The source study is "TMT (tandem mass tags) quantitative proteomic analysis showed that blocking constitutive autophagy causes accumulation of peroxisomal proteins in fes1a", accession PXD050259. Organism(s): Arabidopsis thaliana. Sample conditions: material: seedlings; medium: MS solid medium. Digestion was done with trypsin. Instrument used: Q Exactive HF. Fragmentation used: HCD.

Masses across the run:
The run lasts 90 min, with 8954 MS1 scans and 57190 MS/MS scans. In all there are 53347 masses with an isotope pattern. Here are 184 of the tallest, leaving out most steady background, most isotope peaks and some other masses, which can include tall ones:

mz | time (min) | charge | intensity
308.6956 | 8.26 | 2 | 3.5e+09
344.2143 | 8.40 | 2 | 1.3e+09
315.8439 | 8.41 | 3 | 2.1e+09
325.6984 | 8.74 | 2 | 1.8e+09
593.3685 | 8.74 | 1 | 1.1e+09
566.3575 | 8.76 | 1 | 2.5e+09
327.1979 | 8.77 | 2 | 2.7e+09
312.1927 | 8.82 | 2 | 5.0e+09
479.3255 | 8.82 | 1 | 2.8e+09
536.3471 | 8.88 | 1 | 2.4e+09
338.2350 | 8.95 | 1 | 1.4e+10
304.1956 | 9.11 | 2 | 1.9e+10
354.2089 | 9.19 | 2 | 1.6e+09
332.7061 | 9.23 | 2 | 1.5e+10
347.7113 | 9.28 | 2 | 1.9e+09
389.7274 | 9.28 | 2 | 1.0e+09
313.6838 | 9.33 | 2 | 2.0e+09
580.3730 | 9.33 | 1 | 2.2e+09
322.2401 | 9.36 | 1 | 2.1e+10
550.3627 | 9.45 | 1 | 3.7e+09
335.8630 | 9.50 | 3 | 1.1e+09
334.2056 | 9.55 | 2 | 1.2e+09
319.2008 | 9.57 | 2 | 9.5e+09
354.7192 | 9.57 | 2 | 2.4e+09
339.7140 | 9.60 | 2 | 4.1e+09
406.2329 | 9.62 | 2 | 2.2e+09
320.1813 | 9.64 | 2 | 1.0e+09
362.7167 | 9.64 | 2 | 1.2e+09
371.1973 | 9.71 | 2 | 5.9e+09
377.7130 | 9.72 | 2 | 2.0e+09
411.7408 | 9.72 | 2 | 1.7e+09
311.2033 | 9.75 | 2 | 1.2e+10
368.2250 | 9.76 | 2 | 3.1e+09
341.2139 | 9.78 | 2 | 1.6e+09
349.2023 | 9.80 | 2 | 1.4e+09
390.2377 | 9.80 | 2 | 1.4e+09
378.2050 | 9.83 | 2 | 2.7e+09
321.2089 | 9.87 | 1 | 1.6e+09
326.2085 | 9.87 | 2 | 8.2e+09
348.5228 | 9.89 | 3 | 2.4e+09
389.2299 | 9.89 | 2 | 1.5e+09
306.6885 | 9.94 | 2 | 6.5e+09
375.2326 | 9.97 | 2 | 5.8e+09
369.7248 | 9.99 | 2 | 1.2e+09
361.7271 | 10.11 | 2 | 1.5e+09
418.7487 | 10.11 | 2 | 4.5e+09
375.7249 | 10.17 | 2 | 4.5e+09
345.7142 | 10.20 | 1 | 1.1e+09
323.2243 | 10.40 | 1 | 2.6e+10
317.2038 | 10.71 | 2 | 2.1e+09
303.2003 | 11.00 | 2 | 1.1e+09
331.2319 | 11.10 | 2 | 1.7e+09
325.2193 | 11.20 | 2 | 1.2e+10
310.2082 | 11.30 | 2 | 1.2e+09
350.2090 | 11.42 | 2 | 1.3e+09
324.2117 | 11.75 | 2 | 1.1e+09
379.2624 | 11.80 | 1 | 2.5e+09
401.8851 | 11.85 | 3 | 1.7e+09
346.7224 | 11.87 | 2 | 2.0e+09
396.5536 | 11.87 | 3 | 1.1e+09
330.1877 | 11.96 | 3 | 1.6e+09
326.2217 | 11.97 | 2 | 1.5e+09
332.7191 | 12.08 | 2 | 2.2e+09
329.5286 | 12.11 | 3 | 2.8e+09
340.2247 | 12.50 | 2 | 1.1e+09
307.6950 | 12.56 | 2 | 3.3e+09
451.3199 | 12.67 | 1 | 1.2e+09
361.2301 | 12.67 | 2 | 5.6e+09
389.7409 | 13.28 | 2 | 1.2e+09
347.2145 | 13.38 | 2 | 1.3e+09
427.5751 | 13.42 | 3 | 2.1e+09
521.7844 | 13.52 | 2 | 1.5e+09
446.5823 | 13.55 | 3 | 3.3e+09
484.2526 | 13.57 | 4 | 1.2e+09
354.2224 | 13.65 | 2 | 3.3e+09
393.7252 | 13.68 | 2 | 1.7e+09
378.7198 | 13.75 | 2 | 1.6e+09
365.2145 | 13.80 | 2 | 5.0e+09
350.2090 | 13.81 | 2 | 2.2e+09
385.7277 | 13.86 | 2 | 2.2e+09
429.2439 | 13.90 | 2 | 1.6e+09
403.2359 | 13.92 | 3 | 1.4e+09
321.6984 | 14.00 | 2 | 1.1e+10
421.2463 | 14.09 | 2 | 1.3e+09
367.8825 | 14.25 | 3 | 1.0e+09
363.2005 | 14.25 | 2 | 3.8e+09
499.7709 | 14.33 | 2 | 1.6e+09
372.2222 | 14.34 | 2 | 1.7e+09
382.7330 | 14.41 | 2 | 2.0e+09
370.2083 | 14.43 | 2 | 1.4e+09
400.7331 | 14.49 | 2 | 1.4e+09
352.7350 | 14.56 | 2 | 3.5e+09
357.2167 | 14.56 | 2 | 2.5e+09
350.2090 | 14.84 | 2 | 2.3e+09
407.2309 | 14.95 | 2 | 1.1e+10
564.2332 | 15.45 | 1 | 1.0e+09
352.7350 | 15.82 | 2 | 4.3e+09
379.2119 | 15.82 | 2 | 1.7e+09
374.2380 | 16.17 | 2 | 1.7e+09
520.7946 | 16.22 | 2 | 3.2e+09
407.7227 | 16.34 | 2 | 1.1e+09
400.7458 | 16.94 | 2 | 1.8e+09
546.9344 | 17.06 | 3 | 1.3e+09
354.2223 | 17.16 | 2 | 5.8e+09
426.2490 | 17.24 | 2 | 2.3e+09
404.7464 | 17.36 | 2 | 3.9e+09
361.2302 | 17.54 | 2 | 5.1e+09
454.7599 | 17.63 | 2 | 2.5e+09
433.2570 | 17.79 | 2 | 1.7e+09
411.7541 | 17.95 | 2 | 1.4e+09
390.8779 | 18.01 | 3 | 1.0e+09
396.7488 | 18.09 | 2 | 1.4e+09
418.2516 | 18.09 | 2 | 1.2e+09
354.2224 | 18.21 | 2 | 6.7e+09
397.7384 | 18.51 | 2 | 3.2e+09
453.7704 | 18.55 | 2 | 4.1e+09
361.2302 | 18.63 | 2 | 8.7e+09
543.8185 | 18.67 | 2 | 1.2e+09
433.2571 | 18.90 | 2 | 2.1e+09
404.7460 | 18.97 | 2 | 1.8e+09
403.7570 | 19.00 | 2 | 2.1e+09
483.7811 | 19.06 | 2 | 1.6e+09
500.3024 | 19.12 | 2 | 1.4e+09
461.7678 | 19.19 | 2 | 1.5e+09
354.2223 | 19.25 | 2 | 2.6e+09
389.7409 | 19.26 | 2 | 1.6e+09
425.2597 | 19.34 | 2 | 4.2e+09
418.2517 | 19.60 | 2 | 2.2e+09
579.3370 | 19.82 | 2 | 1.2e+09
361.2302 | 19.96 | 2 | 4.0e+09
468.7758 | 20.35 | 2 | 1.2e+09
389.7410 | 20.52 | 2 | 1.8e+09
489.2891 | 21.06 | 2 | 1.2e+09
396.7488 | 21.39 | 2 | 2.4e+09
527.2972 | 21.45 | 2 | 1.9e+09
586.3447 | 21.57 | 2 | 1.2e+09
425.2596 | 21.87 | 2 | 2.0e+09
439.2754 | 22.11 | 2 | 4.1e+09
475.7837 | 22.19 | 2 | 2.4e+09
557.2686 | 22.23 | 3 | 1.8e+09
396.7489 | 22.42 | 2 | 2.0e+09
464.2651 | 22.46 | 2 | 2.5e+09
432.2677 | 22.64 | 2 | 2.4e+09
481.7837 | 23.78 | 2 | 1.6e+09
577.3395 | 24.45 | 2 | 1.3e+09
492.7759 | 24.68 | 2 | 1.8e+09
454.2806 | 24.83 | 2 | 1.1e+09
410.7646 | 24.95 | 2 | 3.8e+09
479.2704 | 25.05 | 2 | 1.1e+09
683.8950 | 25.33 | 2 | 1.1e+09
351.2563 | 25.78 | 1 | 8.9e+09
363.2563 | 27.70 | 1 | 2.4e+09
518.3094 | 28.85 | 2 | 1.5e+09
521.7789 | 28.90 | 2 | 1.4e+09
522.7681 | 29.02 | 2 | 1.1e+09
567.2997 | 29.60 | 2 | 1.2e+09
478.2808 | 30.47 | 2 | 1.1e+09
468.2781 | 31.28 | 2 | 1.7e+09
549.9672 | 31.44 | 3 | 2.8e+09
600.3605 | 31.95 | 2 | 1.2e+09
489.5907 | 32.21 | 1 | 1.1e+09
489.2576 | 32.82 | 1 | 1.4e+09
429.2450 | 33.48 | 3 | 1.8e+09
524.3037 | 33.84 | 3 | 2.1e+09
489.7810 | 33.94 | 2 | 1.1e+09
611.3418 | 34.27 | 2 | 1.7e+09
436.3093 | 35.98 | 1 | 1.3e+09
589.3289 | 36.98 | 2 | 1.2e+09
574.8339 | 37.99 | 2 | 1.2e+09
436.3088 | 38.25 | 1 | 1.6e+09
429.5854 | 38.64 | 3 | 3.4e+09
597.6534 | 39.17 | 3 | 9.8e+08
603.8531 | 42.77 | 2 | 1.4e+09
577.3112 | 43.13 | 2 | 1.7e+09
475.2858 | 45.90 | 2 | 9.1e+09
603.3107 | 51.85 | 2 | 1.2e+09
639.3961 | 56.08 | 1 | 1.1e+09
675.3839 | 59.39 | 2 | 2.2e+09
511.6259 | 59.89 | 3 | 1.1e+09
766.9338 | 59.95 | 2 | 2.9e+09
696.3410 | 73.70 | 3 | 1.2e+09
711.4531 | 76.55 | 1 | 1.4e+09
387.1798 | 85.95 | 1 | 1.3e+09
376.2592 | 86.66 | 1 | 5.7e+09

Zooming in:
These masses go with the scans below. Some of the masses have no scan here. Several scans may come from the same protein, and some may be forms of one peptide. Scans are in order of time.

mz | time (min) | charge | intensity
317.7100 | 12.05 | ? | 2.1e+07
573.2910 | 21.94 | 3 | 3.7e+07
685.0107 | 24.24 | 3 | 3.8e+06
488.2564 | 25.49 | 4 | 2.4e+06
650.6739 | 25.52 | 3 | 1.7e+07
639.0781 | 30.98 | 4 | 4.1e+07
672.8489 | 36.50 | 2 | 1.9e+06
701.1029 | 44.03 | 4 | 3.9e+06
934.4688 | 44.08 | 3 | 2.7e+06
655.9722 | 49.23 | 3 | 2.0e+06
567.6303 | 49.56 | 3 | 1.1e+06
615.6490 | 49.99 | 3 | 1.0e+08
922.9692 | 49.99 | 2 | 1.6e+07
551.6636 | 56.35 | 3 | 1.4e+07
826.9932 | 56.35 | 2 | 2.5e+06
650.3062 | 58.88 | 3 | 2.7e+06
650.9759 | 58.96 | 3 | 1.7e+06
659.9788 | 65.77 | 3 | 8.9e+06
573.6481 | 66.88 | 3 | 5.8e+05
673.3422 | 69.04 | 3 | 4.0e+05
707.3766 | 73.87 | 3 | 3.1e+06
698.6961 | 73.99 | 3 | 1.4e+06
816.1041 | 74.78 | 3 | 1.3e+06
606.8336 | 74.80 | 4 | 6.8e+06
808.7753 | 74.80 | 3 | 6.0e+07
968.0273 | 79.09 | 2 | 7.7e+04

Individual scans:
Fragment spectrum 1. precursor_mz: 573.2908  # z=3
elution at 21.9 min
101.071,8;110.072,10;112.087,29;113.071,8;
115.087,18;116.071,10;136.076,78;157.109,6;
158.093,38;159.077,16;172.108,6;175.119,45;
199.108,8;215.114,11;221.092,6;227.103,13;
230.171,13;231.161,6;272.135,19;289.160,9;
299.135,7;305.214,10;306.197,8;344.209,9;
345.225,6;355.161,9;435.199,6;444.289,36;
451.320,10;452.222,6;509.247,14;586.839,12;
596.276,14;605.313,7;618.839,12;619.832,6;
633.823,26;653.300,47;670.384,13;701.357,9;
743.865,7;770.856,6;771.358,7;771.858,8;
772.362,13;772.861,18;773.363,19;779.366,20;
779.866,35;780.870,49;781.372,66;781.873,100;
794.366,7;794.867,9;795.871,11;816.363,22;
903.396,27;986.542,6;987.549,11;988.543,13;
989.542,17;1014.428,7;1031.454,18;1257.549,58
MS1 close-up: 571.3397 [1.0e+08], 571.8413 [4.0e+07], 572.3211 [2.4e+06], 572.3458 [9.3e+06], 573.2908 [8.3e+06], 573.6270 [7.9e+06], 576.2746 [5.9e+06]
Explained peaks: 136.076 (imm(Y)) | 1257.549 (y12) | 653.300 (y7) | 175.119 (y1) | 158.093 (y1-17) | 112.087 (imm(R-17)) | 903.396 (y9) | 633.823 (b9^2+) | 816.363 (y8) | 272.135 (y3-17) | 1031.454 (y10) | 509.247 (y5) | 596.276 (y6) | 227.103 (int. PE) | 670.384 (b3-17) | 215.114 (y2-17) | 305.214 (cleaved tag) | 344.209 (b3^2+) | 355.161 (int. PEQ) | 289.160 (y3) | 199.108 (int. PE-28) | 101.071 (imm(Q)) | 605.313 (b8^2+) | 1014.428 (y10-17) | 743.865 (b11^2+) | 231.161 (b1^2+) | 452.222 (y4) | 435.199 (y4-17) | 221.092 (int. YG) | 157.109 (y1-18)
Putative peptide: [TMTpro]-RPEQSYGSGYGGR
ID confidence: 0.99

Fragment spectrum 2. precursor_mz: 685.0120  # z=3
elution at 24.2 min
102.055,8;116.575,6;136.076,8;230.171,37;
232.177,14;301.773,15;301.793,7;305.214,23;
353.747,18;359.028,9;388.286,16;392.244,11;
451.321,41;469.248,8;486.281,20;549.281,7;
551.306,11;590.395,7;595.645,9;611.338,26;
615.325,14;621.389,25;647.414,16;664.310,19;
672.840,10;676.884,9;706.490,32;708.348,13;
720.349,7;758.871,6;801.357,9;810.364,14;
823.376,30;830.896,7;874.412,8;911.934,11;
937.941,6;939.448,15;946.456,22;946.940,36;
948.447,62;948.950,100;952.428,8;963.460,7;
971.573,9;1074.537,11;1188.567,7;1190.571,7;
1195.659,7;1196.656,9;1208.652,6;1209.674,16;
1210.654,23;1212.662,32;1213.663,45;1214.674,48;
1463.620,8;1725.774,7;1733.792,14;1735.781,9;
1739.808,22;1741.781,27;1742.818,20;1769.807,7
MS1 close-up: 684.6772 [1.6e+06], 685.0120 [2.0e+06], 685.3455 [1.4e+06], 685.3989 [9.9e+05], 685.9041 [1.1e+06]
Explained peaks: 451.321 (y1) | 823.376 (b6) | 305.214 (cleaved tag) | 486.281 (y6^2+) | 647.414 (y3-17) | 615.325 (y8^2+) | 708.348 (b5) | 392.244 (b1) | 672.840 (y9^2+) | 801.357 (b13^2+) | 971.573 (y6) | 952.428 (b7) | 136.076 (imm(Y)) | 102.055 (imm(E)) | 830.896 (y13^2+) | 590.395 (y2-17) | 758.871 (y11^2+)
Putative peptide: [TMTpro]-SGSGDDEEGSYGRK[TMTpro] at M+1
ID confidence: 0.99

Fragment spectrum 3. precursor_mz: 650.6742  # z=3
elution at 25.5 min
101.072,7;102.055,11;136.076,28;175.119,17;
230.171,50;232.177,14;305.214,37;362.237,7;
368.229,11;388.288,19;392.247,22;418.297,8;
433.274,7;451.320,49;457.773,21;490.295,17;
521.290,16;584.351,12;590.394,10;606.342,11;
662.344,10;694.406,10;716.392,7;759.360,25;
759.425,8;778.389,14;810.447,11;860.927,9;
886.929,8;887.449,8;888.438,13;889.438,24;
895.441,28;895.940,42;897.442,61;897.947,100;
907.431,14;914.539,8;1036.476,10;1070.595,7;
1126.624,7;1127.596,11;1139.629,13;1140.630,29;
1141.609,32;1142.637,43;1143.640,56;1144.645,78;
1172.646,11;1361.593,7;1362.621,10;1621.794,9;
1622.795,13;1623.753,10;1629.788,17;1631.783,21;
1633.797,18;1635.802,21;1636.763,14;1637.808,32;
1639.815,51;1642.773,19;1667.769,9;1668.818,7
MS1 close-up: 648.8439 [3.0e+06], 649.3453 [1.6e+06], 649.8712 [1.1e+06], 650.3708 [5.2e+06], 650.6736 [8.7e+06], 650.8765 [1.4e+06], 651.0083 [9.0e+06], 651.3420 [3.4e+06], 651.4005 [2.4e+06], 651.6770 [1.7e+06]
Explained peaks: 451.320 (y1) | 305.214 (cleaved tag) | 136.076 (imm(Y)) | 392.247 (b1) | 457.773 (y5^2+) | 521.290 (b2) | 778.389 (b4) | 907.431 (b5) | 102.055 (imm(E)) | 590.394 (y2-17) | 1036.476 (b6) | 914.539 (y5) | 101.072 (imm(Q))
Putative peptide: [TMTpro]-SEEQEEGSYRK[TMTpro]
ID confidence: 0.99

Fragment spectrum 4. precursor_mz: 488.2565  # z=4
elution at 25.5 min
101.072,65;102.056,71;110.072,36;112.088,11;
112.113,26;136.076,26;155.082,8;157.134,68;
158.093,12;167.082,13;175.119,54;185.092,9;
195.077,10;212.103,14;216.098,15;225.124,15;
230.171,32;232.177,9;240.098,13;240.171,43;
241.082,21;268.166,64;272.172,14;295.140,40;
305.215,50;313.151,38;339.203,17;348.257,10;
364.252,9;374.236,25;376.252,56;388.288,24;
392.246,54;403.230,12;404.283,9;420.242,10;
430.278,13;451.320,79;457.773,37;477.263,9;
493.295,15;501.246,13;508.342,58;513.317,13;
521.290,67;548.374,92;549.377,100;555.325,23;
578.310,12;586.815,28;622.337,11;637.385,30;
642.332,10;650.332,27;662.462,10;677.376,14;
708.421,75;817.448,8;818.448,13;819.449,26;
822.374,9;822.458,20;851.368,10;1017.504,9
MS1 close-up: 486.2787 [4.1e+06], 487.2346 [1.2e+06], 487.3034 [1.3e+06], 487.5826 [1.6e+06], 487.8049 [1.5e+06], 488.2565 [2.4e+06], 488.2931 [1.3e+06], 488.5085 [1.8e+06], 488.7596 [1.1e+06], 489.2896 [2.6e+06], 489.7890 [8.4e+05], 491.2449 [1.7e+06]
Same neutral mass as scan 3, at another charge and at about the same time. The peaks in common include that scan's b1, b2, y1 and y5^2+.
Explained peaks: 451.320 (y1) | 102.056 (imm(E)) | 521.290 (b2) | 101.072 (imm(Q)) | 392.246 (b1) | 305.215 (cleaved tag) | 457.773 (y5^2+) | 586.815 (y7^2+) | 650.332 (b3) | 136.076 (imm(Y)) | 493.295 (a2) | 622.337 (a3) | 112.088 (imm(R-17)) | 642.332 (y8-17^2+) | 364.252 (a1)
Putative peptide: [TMTpro]-SEEQEEGSYRK[TMTpro]
ID confidence: 0.99

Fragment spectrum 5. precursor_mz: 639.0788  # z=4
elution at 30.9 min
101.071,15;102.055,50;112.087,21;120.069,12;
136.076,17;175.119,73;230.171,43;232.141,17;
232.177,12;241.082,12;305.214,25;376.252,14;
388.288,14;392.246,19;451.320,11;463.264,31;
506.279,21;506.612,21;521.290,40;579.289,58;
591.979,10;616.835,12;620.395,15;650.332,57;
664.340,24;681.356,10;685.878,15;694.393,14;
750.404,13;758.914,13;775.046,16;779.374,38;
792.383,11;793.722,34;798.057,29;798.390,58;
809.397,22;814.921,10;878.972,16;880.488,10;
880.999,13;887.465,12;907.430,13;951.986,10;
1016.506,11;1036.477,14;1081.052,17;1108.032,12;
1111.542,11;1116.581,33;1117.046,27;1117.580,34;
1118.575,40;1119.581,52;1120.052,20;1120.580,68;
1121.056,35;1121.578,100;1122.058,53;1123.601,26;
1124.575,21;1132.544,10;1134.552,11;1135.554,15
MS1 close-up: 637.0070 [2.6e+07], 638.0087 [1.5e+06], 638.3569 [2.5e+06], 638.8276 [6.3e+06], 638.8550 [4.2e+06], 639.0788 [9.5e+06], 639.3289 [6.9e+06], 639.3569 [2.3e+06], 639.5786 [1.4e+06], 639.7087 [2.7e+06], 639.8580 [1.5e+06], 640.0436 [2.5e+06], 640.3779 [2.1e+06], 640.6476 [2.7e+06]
Explained peaks: 175.119 (y1) | 579.289 (y5) | 650.332 (b3) | 102.055 (imm(E)) | 521.290 (b2) | 779.374 (b4) | 463.264 (y9^3+) | 305.214 (cleaved tag) | 506.612 (y10^3+ M+1) | 112.087 (imm(R-17)) | 506.279 (y10^3+) | 392.246 (b1) | 232.141 (y2) | 136.076 (imm(Y)) | 101.071 (imm(Q)) | 685.878 (y9-17^2+) | 1036.477 (b6) | 694.393 (y9^2+) | 750.404 (y10-17^2+) | 907.430 (b5) | 758.914 (y10^2+) | 887.465 (y12^2+) | 1016.506 (y14^2+) | 951.986 (y13^2+) | 814.921 (y11-17^2+) | 591.979 (y12^3+)
Putative peptide: [TMTpro]-SEEEQEEGYRK[TMTpro]PSYGR at M+1
ID confidence: 0.99

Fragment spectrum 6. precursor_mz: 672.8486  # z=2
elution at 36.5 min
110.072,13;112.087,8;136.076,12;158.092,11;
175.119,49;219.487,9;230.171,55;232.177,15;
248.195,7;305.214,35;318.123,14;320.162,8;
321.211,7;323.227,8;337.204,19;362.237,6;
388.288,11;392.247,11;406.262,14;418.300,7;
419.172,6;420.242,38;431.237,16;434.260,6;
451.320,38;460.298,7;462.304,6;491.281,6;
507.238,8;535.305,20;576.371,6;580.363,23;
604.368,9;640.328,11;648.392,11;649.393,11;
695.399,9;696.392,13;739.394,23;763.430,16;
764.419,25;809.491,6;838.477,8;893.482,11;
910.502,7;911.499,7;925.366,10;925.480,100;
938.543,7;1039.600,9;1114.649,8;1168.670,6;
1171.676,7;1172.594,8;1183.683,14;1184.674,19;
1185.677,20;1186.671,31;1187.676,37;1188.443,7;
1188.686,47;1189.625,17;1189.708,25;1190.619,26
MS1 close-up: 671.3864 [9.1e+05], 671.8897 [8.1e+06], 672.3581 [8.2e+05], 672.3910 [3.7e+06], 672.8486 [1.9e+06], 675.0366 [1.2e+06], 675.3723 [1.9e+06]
Explained peaks: 175.119 (y1) | 420.242 (b1) | 305.214 (cleaved tag) | 739.394 (b4) | 318.123 (y2-17) | 136.076 (imm(Y)) | 640.328 (b3) | 392.247 (a1) | 158.092 (y1-17) | 112.087 (imm(R-17)) | 507.238 (y4) | 419.172 (y3-17)
Putative peptide: [TMTpro]-N[Deamidated]GYVVATC[Carbamidomethyl]R
ID confidence: 0.99

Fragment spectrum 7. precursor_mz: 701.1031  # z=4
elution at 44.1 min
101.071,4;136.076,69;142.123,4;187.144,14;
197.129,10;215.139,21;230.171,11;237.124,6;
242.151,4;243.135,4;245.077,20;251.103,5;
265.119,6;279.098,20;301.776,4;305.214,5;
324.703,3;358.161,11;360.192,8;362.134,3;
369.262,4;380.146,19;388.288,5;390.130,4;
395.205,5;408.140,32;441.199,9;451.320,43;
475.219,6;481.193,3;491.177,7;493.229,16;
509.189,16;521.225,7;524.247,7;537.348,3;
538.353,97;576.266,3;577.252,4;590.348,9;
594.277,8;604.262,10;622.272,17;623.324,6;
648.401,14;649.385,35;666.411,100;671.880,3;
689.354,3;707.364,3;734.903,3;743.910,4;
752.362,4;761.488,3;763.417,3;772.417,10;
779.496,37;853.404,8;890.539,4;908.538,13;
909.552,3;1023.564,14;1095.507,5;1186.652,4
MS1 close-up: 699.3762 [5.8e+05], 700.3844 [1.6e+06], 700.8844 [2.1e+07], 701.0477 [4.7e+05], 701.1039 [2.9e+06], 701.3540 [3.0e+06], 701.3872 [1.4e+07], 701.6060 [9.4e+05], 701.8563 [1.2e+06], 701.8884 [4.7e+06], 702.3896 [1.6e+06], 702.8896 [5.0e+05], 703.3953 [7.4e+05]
Explained peaks: 136.076 (imm(Y)) | 772.417 (b9^2+) | 590.348 (b5^2+) | 853.404 (y7) | 524.247 (y4) | 395.205 (y3) | 305.214 (cleaved tag) | 1095.507 (y10) | 101.071 (imm(Q)) | 752.362 (y6) | 369.262 (b1^2+) | 743.910 (b8^2+) | 763.417 (b9-18^2+) | 671.880 (b6^2+) | 734.903 (b8-18^2+)
Putative peptide: [TMTpro]-K[TMTpro]PESEYGSGYGGQTEVEYGR
ID confidence: 0.99

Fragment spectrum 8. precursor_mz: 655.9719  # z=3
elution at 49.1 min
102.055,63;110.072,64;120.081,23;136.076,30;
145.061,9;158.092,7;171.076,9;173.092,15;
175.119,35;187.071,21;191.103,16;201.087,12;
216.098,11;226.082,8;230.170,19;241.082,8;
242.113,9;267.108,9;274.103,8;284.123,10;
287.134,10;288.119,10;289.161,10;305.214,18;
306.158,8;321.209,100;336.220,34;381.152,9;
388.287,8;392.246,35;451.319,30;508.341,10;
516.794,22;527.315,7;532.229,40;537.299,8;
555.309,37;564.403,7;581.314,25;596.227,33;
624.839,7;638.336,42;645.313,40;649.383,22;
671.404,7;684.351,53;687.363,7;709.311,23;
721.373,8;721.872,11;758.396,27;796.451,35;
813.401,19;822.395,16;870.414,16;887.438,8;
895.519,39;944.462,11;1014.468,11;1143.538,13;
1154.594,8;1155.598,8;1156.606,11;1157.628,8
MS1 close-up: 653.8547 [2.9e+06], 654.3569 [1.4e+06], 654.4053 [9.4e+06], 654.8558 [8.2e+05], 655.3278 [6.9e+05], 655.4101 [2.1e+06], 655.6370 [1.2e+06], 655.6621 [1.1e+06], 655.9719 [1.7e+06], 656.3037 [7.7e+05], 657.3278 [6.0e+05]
Explained peaks: 102.055 (imm(E)) | 684.351 (b3) | 532.229 (y4-64) | 645.313 (y5-64) | 555.309 (b2) | 392.246 (b1) | 175.119 (y1) | 596.227 (y4) | 136.076 (imm(Y)) | 758.396 (y6-64) | 709.311 (y5) | 813.401 (b4) | 305.214 (cleaved tag) | 822.395 (y6) | 870.414 (b5) | 944.462 (y8-64) | 1014.468 (b7) | 289.161 (y2) | 887.438 (y7-64) | 274.103 (int. EGS) | 537.299 (b2-18) | 527.315 (a2) | 158.092 (y1-17)
Putative peptide: [TMTpro]-SYEEGSGELLC[Carbamidomethyl]M[Oxidation]NR at M+1
ID confidence: 0.99

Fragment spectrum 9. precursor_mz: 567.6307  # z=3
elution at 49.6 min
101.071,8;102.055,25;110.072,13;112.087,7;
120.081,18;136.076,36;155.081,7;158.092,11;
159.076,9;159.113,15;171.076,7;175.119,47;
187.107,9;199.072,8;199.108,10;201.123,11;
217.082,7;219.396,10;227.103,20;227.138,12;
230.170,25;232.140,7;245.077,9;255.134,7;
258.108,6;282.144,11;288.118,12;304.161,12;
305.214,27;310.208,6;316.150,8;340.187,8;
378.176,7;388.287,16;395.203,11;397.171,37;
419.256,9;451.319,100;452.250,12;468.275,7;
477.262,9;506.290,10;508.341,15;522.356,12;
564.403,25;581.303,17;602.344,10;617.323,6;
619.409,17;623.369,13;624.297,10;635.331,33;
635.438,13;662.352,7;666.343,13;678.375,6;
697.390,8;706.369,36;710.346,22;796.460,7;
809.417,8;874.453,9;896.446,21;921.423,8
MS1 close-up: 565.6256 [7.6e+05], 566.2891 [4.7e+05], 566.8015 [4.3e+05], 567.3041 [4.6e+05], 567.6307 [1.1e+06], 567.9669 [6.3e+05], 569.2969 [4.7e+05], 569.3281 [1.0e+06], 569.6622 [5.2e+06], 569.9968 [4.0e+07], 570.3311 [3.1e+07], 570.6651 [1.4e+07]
Explained peaks: 175.119 (y1) | 706.369 (b4) | 136.076 (imm(Y)) | 635.331 (b3) | 305.214 (cleaved tag) | 102.055 (imm(E)) | 710.346 (y6) | 896.446 (y8) | 581.303 (y5) | 288.118 (int. SEA) | 395.203 (y3) | 158.092 (y1-17) | 506.290 (b2) | 874.453 (b6-18) | 419.256 (b1) | 809.417 (y7) | 316.150 (int. SVE) | 112.087 (imm(R-17)) | 378.176 (y3-17) | 232.140 (y2) | 617.323 (b3-18) | 678.375 (a4)
Putative peptide: [TMTpro]-NSEAVSVESVYGR
ID confidence: 0.99

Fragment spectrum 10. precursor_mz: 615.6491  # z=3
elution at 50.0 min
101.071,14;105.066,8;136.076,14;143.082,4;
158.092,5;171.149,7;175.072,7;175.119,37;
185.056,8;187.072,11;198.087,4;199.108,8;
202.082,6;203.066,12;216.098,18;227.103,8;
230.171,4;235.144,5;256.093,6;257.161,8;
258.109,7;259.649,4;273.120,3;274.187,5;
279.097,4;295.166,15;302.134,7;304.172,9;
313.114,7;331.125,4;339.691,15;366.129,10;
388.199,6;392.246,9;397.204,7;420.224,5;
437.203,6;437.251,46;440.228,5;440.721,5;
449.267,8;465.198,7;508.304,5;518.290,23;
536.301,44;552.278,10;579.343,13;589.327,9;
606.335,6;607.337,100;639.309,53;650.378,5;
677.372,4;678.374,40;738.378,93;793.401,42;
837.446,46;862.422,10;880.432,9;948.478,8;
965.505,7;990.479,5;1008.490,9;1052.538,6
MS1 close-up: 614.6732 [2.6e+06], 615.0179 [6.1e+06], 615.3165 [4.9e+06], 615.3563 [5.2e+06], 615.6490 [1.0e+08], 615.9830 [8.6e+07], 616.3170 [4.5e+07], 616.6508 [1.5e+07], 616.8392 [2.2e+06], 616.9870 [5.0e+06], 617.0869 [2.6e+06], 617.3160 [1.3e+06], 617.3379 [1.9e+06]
Explained peaks: 607.337 (b4) | 738.378 (y6) | 639.309 (y5) | 437.251 (y3) | 837.446 (y7) | 536.301 (b3) | 793.401 (b6) | 678.374 (b5) | 175.119 (y1) | 518.290 (b3-18) | 216.098 (int. SQ) | 101.071 (imm(Q)) | 136.076 (imm(Y)) | 579.343 (a4) | 203.066 (int. DS) | 187.072 (int. AD) | 366.129 (int. SDY) | 552.278 (y4) | 862.422 (b7-18) | 589.327 (b4-18) | 880.432 (b7) | 1008.490 (b8) | 392.246 (b1) | 948.478 (y8-17) | 185.056 (int. DS-18) | 449.267 (b2) | 257.161 (y2-17) | 302.134 (int. VSD) | 465.198 (int. VSDY) | 258.109 (int. AAD) | 965.505 (y8) | 175.072 (int. DS-28) | 313.114 (int. DSQ-18) | 1052.538 (y9) | 508.304 (a3) | 420.224 (y3-17) | 158.092 (y1-17) | 274.187 (y2) | 990.479 (b8-18) | 650.378 (a5) | 198.087 (int. SQ-18) | 279.097 (int. DY) | 143.082 (int. AA) | 331.125 (int. DSQ)
Putative peptide: [TMTpro]-SGSAADSQVVSDYVR
ID confidence: 0.99

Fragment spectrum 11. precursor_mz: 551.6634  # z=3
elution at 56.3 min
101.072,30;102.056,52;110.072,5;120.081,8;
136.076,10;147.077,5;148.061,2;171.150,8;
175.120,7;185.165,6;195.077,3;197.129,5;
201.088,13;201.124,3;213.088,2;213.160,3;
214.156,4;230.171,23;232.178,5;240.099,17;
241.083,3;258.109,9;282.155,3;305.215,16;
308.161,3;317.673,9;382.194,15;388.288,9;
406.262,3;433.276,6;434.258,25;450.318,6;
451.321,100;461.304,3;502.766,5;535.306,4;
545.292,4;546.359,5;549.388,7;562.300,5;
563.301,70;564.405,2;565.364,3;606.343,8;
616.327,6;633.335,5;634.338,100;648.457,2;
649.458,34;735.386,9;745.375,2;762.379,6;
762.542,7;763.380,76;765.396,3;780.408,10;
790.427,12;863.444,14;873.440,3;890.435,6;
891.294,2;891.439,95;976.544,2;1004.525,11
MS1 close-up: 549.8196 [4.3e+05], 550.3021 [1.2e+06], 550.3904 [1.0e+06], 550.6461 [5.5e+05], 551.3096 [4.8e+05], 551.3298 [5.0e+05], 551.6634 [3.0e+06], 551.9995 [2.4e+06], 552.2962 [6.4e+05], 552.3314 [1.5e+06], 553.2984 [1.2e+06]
Explained peaks: 451.321 (y1) | 634.338 (b3) | 891.439 (b5) | 763.380 (b4) | 563.301 (b2) | 102.056 (imm(E)) | 649.458 (y3) | 101.072 (imm(Q)) | 434.258 (b1) | 240.099 (int. EQ-18) | 305.215 (cleaved tag) | 863.444 (a5) | 201.088 (int. EA) | 1004.525 (b6) | 735.386 (a4) | 258.109 (int. EQ) | 606.343 (a3) | 762.542 (y4) | 185.165 (int. LV-28) | 616.327 (b3-18) | 535.306 (a2) | 545.292 (b2-18) | 213.160 (int. LV) | 406.262 (a1) | 745.375 (b4-18)
Putative peptide: [TMTpro]-EEAEQLVVK[TMTpro]
ID confidence: 0.99

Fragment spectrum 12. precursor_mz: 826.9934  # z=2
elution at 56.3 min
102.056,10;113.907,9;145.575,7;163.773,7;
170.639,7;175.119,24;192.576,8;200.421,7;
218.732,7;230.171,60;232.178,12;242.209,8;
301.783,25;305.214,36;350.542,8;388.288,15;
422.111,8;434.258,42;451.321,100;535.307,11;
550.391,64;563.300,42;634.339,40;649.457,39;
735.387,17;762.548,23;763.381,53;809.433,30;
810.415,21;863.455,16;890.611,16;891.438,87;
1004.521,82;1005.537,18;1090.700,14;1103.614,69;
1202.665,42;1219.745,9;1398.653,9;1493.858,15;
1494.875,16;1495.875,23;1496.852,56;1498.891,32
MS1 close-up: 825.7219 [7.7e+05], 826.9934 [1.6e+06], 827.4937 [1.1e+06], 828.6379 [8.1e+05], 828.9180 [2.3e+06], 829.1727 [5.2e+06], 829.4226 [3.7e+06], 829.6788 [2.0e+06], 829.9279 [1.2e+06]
The same neutral mass as scan 11, in a different charge state and at about the same time. The peaks in common include scan 11's b2, b3, b4, b5, b6, y1, y3 and y4.
Explained peaks: 451.321 (y1) | 891.438 (b5) | 1004.521 (b6) | 550.391 (y2) | 763.381 (b4) | 563.300 (b2) | 434.258 (b1) | 1202.665 (b8) | 634.339 (b3) | 649.457 (y3) | 305.214 (cleaved tag) | 762.548 (y4) | 735.387 (a4) | 890.611 (y5) | 1090.700 (y7) | 535.307 (a2) | 102.056 (imm(E)) | 1219.745 (y8)
Putative peptide: [TMTpro]-EEAEQLVVK[TMTpro]
ID confidence: 0.99

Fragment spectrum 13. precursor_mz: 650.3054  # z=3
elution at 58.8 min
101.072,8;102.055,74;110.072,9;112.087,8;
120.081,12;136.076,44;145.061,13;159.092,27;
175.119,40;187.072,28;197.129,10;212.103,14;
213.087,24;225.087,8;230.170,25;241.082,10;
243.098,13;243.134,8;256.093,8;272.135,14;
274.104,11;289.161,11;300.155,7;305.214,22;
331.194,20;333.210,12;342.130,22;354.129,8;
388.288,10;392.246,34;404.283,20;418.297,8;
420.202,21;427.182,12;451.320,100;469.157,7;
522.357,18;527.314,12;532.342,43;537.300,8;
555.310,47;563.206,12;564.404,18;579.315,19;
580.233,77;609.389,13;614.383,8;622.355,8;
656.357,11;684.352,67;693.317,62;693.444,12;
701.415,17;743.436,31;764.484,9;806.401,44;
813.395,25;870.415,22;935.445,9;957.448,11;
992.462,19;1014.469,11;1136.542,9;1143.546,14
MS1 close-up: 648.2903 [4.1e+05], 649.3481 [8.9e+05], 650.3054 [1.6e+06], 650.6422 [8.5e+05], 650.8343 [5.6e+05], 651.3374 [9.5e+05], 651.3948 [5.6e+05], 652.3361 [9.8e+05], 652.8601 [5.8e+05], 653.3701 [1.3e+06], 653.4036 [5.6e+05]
Explained peaks: 580.233 (y4) | 102.055 (imm(E)) | 684.352 (b3) | 693.317 (y5) | 555.310 (b2) | 806.401 (y6) | 136.076 (imm(Y)) | 175.119 (y1) | 392.246 (b1) | 187.072 (int. EG) | 813.395 (b4) | 305.214 (cleaved tag) | 870.415 (b5) | 420.202 (y3) | 992.462 (y8) | 272.135 (y2-17) | 145.061 (int. GS) | 527.314 (a2) | 563.206 (y4-17) | 1014.469 (b7) | 957.448 (b6) | 289.161 (y2) | 274.104 (int. EGS) | 656.357 (a3) | 935.445 (y7) | 112.087 (imm(R-17)) | 243.134 (int. EL) | 537.300 (b2-18) | 256.093 (int. EGS-18) | 300.155 (int. GEL)
Putative peptide: [TMTpro]-SYEEGSGELLC[Carbamidomethyl]MNR
ID confidence: 0.99

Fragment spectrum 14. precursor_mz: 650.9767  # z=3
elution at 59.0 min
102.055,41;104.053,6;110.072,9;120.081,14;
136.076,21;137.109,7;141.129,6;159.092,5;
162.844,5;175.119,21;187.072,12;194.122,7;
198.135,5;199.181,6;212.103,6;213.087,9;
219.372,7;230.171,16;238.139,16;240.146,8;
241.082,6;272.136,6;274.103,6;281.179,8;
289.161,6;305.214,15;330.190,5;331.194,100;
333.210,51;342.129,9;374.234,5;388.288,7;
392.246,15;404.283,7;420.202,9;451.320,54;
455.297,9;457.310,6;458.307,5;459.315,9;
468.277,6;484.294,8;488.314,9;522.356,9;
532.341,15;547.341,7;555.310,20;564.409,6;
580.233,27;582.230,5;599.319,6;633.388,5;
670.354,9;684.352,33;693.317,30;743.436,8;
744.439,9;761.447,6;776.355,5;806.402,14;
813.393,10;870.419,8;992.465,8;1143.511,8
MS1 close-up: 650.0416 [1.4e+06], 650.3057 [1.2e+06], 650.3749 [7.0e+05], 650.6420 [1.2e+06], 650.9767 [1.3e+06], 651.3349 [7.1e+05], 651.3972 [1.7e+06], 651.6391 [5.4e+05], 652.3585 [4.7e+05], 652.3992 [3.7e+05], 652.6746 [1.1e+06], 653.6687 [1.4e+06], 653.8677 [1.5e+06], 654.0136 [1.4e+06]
Explained peaks: 102.055 (imm(E)) | 684.352 (b3) | 693.317 (y5) | 580.233 (y4) | 136.076 (imm(Y)) | 175.119 (y1) | 555.310 (b2) | 392.246 (b1) | 305.214 (cleaved tag) | 806.402 (y6) | 813.393 (b4) | 420.202 (y3) | 870.419 (b5) | 992.465 (y8) | 1143.511 (b8) | 272.136 (y2-17) | 289.161 (y2) | 104.053 (imm(M)) | 274.103 (int. EGS)
Putative peptide: [TMTpro]-SYEEGSGELLC[Carbamidomethyl]MNR at M+2
ID confidence: 0.99

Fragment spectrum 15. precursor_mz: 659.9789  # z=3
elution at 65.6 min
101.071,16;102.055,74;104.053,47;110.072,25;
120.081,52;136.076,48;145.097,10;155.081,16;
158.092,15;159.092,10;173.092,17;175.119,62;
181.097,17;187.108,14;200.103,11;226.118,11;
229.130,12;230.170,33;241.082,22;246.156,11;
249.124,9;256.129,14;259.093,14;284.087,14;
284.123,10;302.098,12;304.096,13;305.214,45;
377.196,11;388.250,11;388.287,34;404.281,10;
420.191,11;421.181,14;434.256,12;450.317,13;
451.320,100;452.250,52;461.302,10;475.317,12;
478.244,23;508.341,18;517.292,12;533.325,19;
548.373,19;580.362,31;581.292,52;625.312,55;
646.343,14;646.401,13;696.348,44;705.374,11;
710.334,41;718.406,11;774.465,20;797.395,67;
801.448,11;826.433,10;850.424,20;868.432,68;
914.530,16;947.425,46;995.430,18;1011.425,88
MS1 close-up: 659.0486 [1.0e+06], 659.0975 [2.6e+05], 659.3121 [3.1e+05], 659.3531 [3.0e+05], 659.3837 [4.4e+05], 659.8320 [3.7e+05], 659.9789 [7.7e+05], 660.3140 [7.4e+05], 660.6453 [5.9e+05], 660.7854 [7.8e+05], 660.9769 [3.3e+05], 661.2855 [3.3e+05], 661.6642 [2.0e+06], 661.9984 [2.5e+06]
Explained peaks: 1011.425 (b6) | 102.055 (imm(E)) | 868.432 (y8) | 797.395 (y7) | 175.119 (y1) | 625.312 (y5) | 581.292 (b2) | 452.250 (b1) | 120.081 (imm(F)) | 104.053 (imm(M)) | 947.425 (b6-64) | 305.214 (cleaved tag) | 696.348 (y6) | 710.334 (b3) | 478.244 (y4) | 241.082 (int. EE-18) | 850.424 (y8-18) | 173.092 (int. AT) | 155.081 (int. AT-18) | 158.092 (y1-17) | 284.087 (int. EGD-18) | 259.093 (int. EE) | 302.098 (int. EGD) | 229.130 (y2-17) | 517.292 (b2-64) | 246.156 (y2) | 377.196 (y3) | 145.097 (int. AT-28) | 249.124 (int. FT)
Putative peptide: [TMTpro]-M[Oxidation]EEEGDVATAFTMAR
ID confidence: 0.99

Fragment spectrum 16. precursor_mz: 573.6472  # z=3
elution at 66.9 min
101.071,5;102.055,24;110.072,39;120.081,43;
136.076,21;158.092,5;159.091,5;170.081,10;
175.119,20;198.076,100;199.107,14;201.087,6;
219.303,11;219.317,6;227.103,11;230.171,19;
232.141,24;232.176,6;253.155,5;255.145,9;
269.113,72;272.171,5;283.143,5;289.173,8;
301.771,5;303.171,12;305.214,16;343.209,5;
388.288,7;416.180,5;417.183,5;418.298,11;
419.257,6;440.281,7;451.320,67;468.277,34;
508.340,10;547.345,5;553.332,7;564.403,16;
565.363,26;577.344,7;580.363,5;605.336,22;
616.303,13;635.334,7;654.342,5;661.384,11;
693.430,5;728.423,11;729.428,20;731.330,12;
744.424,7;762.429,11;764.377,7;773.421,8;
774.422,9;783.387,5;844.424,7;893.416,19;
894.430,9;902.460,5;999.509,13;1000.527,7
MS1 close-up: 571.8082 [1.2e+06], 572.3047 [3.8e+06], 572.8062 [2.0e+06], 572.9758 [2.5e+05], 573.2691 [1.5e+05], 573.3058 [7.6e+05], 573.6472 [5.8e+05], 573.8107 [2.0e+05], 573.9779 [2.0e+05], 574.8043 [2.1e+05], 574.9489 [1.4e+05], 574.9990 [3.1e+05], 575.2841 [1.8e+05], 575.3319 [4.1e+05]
Explained peaks: 102.055 (imm(E)) | 175.119 (y1) | 305.214 (cleaved tag) | 616.303 (y6) | 731.330 (y7) | 762.429 (b4) | 661.384 (b3) | 418.298 (b1) | 255.145 (y2-17) | 744.424 (b4-18) | 844.424 (y8) | 343.209 (y3) | 158.092 (y1-17) | 272.171 (y2) | 547.345 (b2)
Putative peptide: [TMTpro]-LENTLLDGSEAPR
ID confidence: 0.90

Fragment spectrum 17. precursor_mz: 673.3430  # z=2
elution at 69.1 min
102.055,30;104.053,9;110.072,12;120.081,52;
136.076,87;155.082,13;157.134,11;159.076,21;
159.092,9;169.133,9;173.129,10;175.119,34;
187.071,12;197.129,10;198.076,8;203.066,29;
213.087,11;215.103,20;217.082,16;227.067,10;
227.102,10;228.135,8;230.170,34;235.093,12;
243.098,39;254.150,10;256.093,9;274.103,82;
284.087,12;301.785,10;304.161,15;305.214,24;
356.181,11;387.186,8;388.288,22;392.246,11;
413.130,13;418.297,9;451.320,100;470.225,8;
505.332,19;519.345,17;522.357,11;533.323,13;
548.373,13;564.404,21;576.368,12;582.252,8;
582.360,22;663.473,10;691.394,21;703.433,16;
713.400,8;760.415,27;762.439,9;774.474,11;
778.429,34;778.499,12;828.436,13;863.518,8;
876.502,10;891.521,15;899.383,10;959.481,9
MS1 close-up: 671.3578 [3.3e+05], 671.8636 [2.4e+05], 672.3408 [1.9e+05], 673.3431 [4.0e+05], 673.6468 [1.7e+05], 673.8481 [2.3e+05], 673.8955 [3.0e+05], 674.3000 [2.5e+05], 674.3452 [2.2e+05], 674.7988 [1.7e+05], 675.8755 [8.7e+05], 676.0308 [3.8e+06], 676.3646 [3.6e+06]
Explained peaks: none
Putative peptide: not identified

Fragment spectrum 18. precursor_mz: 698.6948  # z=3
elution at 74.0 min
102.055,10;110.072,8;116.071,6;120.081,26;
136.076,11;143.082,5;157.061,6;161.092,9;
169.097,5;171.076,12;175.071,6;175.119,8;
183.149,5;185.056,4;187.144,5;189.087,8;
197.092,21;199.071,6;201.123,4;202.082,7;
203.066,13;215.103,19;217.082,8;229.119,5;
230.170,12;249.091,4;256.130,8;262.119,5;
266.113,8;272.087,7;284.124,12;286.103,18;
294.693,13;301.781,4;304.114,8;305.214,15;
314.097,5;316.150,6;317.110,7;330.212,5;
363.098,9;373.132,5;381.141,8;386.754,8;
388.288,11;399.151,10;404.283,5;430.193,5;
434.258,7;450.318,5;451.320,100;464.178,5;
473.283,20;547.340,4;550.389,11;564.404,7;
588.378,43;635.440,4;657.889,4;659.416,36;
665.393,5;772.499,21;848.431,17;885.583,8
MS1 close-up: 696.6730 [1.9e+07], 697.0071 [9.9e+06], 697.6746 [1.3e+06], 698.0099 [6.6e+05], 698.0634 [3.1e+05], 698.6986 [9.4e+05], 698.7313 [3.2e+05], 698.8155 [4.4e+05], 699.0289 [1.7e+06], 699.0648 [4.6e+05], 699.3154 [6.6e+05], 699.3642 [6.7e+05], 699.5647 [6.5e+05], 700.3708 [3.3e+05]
Explained peaks: 451.320 (y1) | 588.378 (y2) | 659.416 (y3) | 120.081 (imm(F)) | 197.092 (b2-18) | 772.499 (y4) | 215.103 (b2) | 286.103 (int. TSD-18) | 305.214 (cleaved tag) | 203.066 (int. SD) | 294.693 (y2^2+) | 284.124 (b3-18) | 171.076 (int. TS-18) | 399.151 (b4-18) | 102.055 (imm(E)) | 161.092 (int. TS-28) | 189.087 (int. TS) | 304.114 (int. TSD) | 110.072 (imm(H)) | 885.583 (y5) | 386.754 (y4^2+) | 217.082 (int. SE) | 317.110 (int. NSD) | 202.082 (int. NS) | 316.150 (int. SDL) | 199.071 (int. SE-18) | 175.071 (int. SD-28) | 464.178 (int. FNSD) | 262.119 (int. FN) | 330.212 (y3^2+) | 229.119 (int. DL) | 430.193 (int. NSDL) | 185.056 (int. SD-18) | 657.889 (y9^2+) | 201.123 (int. DL-28)
Putative peptide: [Acetyl]-ATSDSEFNSDLLLAHK[TMTpro]
ID confidence: 0.90

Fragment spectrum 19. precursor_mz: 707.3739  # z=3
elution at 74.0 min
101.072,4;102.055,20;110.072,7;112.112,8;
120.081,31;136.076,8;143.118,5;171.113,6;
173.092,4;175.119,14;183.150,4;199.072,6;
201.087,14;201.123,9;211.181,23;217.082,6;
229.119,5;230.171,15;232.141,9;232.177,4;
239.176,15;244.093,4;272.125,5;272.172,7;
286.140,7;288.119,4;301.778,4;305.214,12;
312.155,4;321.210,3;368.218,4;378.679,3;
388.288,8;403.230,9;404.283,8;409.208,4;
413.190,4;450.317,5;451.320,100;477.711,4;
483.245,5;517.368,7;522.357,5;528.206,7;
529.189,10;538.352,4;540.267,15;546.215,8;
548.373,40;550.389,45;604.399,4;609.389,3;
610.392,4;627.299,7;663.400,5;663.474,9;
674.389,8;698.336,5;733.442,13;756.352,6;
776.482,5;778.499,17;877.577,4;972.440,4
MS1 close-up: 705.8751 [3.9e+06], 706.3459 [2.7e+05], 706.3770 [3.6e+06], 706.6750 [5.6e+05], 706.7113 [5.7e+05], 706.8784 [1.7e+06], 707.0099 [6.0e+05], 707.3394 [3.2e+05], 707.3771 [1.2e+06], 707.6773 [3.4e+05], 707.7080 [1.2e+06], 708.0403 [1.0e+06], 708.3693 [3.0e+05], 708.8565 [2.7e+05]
Explained peaks: 451.320 (y1) | 550.389 (y2) | 102.055 (imm(E)) | 778.499 (y4) | 305.214 (cleaved tag) | 529.189 (b5-17) | 663.474 (y3) | 546.215 (b5) | 528.206 (b5-18) | 627.299 (int. PLSEAE) | 286.140 (int. AVD) | 756.352 (b7) | 272.125 (int. AEA) | 288.119 (int. SEA) | 101.072 (a1) | 244.093 (b2) | 877.577 (y5)
Putative peptide: QDSNTPLSEAEAVDLVK[TMTpro]
ID confidence: 0.99

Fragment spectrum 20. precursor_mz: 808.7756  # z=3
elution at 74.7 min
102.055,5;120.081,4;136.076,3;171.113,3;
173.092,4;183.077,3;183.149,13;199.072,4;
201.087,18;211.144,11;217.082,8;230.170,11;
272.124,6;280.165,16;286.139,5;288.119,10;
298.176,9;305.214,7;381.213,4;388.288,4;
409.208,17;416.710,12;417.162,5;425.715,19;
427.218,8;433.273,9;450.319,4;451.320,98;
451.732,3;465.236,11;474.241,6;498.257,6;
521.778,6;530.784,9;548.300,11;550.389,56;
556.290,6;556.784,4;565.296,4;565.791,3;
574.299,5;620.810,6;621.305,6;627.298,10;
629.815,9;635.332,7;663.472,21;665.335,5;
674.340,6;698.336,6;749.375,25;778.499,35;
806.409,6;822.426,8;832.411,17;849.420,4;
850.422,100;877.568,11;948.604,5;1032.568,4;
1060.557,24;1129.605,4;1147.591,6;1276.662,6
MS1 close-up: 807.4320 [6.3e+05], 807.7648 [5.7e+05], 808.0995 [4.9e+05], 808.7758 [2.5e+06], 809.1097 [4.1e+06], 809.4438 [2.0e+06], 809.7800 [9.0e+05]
Relative to scan 19, the neutral mass is about 304.21 Da heavier. Shared peaks include scan 19's y1, y2, y3, y4 and y5. Shifted by that mass: scan 19's b2 to 548.300, b5 to 850.422, b7 to 1060.557.
Explained peaks: 850.422 (b5) | 451.320 (y1) | 550.389 (y2) | 778.499 (y4) | 749.375 (b4) | 1060.557 (b7) | 663.472 (y3) | 201.087 (int. EA) | 832.411 (b5-18) | 280.165 (int. PLS-18) | 183.149 (int. PL-28) | 548.300 (b2) | 877.568 (y5) | 211.144 (int. PL) | 627.298 (int. PLSEAE) | 288.119 (int. SEA) | 298.176 (int. PLS) | 433.273 (b1) | 822.426 (a5) | 427.218 (int. PLSE) | 217.082 (int. SE) | 305.214 (cleaved tag) | 635.332 (b3) | 498.257 (int. PLSEA) | 1147.591 (b8) | 272.124 (int. AEA) | 948.604 (y6) | 102.055 (imm(E)) | 286.139 (int. AVD) | 417.162 (int. SEAE) | 1032.568 (a7) | 173.092 (int. EA-28) | 199.072 (int. SE-18) | 183.077 (int. EA-18) | 171.113 (int. AV)
Putative peptide: [TMTpro]-QDSNTPLSEAEAVDLVK[TMTpro]
ID confidence: 0.99

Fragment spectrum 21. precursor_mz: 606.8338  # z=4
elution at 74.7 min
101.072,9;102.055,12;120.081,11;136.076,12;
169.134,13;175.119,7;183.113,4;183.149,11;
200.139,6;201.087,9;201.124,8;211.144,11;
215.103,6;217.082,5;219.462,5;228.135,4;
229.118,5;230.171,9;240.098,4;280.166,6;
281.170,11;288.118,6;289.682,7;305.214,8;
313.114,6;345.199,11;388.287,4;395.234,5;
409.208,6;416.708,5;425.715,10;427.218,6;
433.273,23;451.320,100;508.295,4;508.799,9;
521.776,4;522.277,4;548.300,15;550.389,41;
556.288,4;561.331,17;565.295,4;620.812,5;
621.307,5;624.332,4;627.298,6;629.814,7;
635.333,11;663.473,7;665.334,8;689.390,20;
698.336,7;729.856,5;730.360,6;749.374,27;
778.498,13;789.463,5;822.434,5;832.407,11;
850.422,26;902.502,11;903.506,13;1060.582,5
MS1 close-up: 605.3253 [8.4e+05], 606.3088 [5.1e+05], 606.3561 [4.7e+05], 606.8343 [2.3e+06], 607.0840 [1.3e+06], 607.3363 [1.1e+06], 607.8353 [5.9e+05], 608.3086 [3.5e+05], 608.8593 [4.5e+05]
Same neutral mass as scan 20, in a different charge state and at about the same time. Recurring here: that scan's b2, b3, b4, b5, y1, y2, y3 and y4.
Explained peaks: 451.320 (y1) | 550.389 (y2) | 749.374 (b4) | 850.422 (b5) | 433.273 (b1) | 548.300 (b2) | 778.498 (y4) | 102.055 (imm(E)) | 211.144 (int. PL) | 183.149 (int. PL-28) | 635.333 (b3) | 832.407 (b5-18) | 101.072 (imm(Q)) | 201.087 (int. EA) | 201.124 (int. LS) | 305.214 (cleaved tag) | 663.473 (y3) | 288.118 (int. SEA) | 427.218 (int. PLSE) | 627.298 (int. PLSEAE) | 215.103 (int. VD) | 217.082 (int. SE) | 229.118 (int. DL) | 822.434 (a5) | 183.113 (int. LS-18)
Putative peptide: [TMTpro]-QDSNTPLSEAEAVDLVK[TMTpro]
ID confidence: 0.99

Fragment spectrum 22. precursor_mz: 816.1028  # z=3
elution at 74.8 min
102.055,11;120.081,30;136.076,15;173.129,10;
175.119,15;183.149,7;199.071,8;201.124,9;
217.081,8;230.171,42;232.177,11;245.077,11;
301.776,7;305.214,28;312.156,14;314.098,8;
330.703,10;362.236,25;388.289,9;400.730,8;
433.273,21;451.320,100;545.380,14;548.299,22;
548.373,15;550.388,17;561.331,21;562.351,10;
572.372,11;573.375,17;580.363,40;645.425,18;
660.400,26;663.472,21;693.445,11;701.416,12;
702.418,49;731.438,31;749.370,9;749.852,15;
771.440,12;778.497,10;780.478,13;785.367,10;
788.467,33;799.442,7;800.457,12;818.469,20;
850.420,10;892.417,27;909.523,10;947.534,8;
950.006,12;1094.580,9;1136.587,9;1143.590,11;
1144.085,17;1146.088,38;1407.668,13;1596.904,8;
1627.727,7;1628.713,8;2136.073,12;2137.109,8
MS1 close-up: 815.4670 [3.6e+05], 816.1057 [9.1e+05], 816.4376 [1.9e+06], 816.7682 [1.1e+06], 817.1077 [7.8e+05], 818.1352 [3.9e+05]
Relative to scan 21, this peptide measures about 21.98 Da heavier. Recurring here: scan 21's b1, b2, b4, b5, y1, y2, y3 and y4.
Explained peaks: 451.320 (y1) | 305.214 (cleaved tag) | 548.299 (b2) | 433.273 (b1) | 663.472 (y3) | 550.388 (y2) | 950.006 (y15^2+) | 102.055 (imm(E)) | 778.497 (y4) | 850.420 (b5) | 749.370 (b4)
Putative peptide: [TMTpro]-QDSNTPLSEAEAVDLVK[TMTpro] and a sodium ion in place of a proton (+21.982 Da), position not fixed by the fragments
ID confidence: 0.90

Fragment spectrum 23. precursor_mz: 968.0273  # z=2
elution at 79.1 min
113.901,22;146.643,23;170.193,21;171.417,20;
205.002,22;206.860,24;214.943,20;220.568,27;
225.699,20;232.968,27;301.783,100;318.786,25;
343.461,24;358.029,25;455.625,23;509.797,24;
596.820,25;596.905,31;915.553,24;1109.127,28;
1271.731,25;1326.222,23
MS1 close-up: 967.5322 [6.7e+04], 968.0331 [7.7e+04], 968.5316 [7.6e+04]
Explained peaks: none
Putative peptide: no reliable match

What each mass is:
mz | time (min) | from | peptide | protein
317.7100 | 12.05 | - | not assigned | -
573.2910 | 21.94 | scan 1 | [TMTpro]-RPEQSYGSGYGGR | At5g39570
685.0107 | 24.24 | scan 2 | [TMTpro]-SGSGDDEEGSYGRK[TMTpro] at M+1 | At5g39570
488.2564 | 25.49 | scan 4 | [TMTpro]-SEEQEEGSYRK[TMTpro] | At5g39570
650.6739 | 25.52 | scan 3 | [TMTpro]-SEEQEEGSYRK[TMTpro] | At5g39570
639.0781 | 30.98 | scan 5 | [TMTpro]-SEEEQEEGYRK[TMTpro]PSYGR at M+1 | At5g39570
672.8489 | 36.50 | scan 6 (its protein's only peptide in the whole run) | [TMTpro]-N[Deamidated]GYVVATC[Carbamidomethyl]R | NAD(P)-binding Rossmann-fold superfamily protein (A0A1P8B7H4) (rests on one peptide)
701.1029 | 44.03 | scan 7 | [TMTpro]-K[TMTpro]PESEYGSGYGGQTEVEYGR | At5g39570
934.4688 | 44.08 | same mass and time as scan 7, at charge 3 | [TMTpro]-K[TMTpro]PESEYGSGYGGQTEVEYGR | At5g39570
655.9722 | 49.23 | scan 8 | [TMTpro]-SYEEGSGELLC[Carbamidomethyl]M[Oxidation]NR at M+1 | ECH2
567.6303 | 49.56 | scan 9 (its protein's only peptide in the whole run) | [TMTpro]-NSEAVSVESVYGR | MGO3.1 (rests on one peptide)
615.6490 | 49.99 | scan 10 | [TMTpro]-SGSAADSQVVSDYVR | PBA1
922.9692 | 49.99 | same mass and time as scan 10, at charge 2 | [TMTpro]-SGSAADSQVVSDYVR | PBA1
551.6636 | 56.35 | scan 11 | [TMTpro]-EEAEQLVVK[TMTpro] | PBA1
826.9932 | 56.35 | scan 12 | [TMTpro]-EEAEQLVVK[TMTpro] | PBA1
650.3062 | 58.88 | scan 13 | [TMTpro]-SYEEGSGELLC[Carbamidomethyl]MNR | ECH2
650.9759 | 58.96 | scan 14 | [TMTpro]-SYEEGSGELLC[Carbamidomethyl]MNR at M+2 | ECH2
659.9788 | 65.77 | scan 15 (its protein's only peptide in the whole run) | [TMTpro]-M[Oxidation]EEEGDVATAFTMAR | PRS4 (rests on one peptide)
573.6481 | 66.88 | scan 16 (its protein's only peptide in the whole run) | [TMTpro]-LENTLLDGSEAPR | SRK2C (rests on one peptide)
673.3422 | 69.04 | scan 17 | not assigned | -
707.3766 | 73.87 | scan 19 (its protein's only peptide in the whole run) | QDSNTPLSEAEAVDLVK[TMTpro] | PBF1 (rests on one peptide)
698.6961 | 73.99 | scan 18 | [Acetyl]-ATSDSEFNSDLLLAHK[TMTpro] | ECH2
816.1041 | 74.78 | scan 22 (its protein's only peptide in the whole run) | [TMTpro]-QDSNTPLSEAEAVDLVK[TMTpro] with a sodium ion in place of a proton (+21.982 Da); the site is not settled | PBF1 (rests on one peptide)
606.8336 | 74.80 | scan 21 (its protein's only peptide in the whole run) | [TMTpro]-QDSNTPLSEAEAVDLVK[TMTpro] | PBF1 (rests on one peptide)
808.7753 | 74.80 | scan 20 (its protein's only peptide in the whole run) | [TMTpro]-QDSNTPLSEAEAVDLVK[TMTpro] | PBF1 (rests on one peptide)
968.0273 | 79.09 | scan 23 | not assigned | -

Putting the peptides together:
- Scans 1, 2, 3, 4, 5 and 7: 5 peptides of Uncharacterized protein At5g39570 (At5g39570, Q9FKA5). These scans cover residues 119-151, 244-270 and 337-350 of its 381 residues.
- Scans 8, 13, 14 and 18: 2 peptides of Enoyl-CoA hydratase 2, peroxisomal (ECH2, Q8VYI3). These scans cover residues 2-17 and 136-149 of its 309 residues.
- Scans 10, 11 and 12: 2 peptides of Proteasome subunit beta type-6 (PBA1, Q8LD27). These scans cover residues 58-72 and 162-170 of its 233 residues.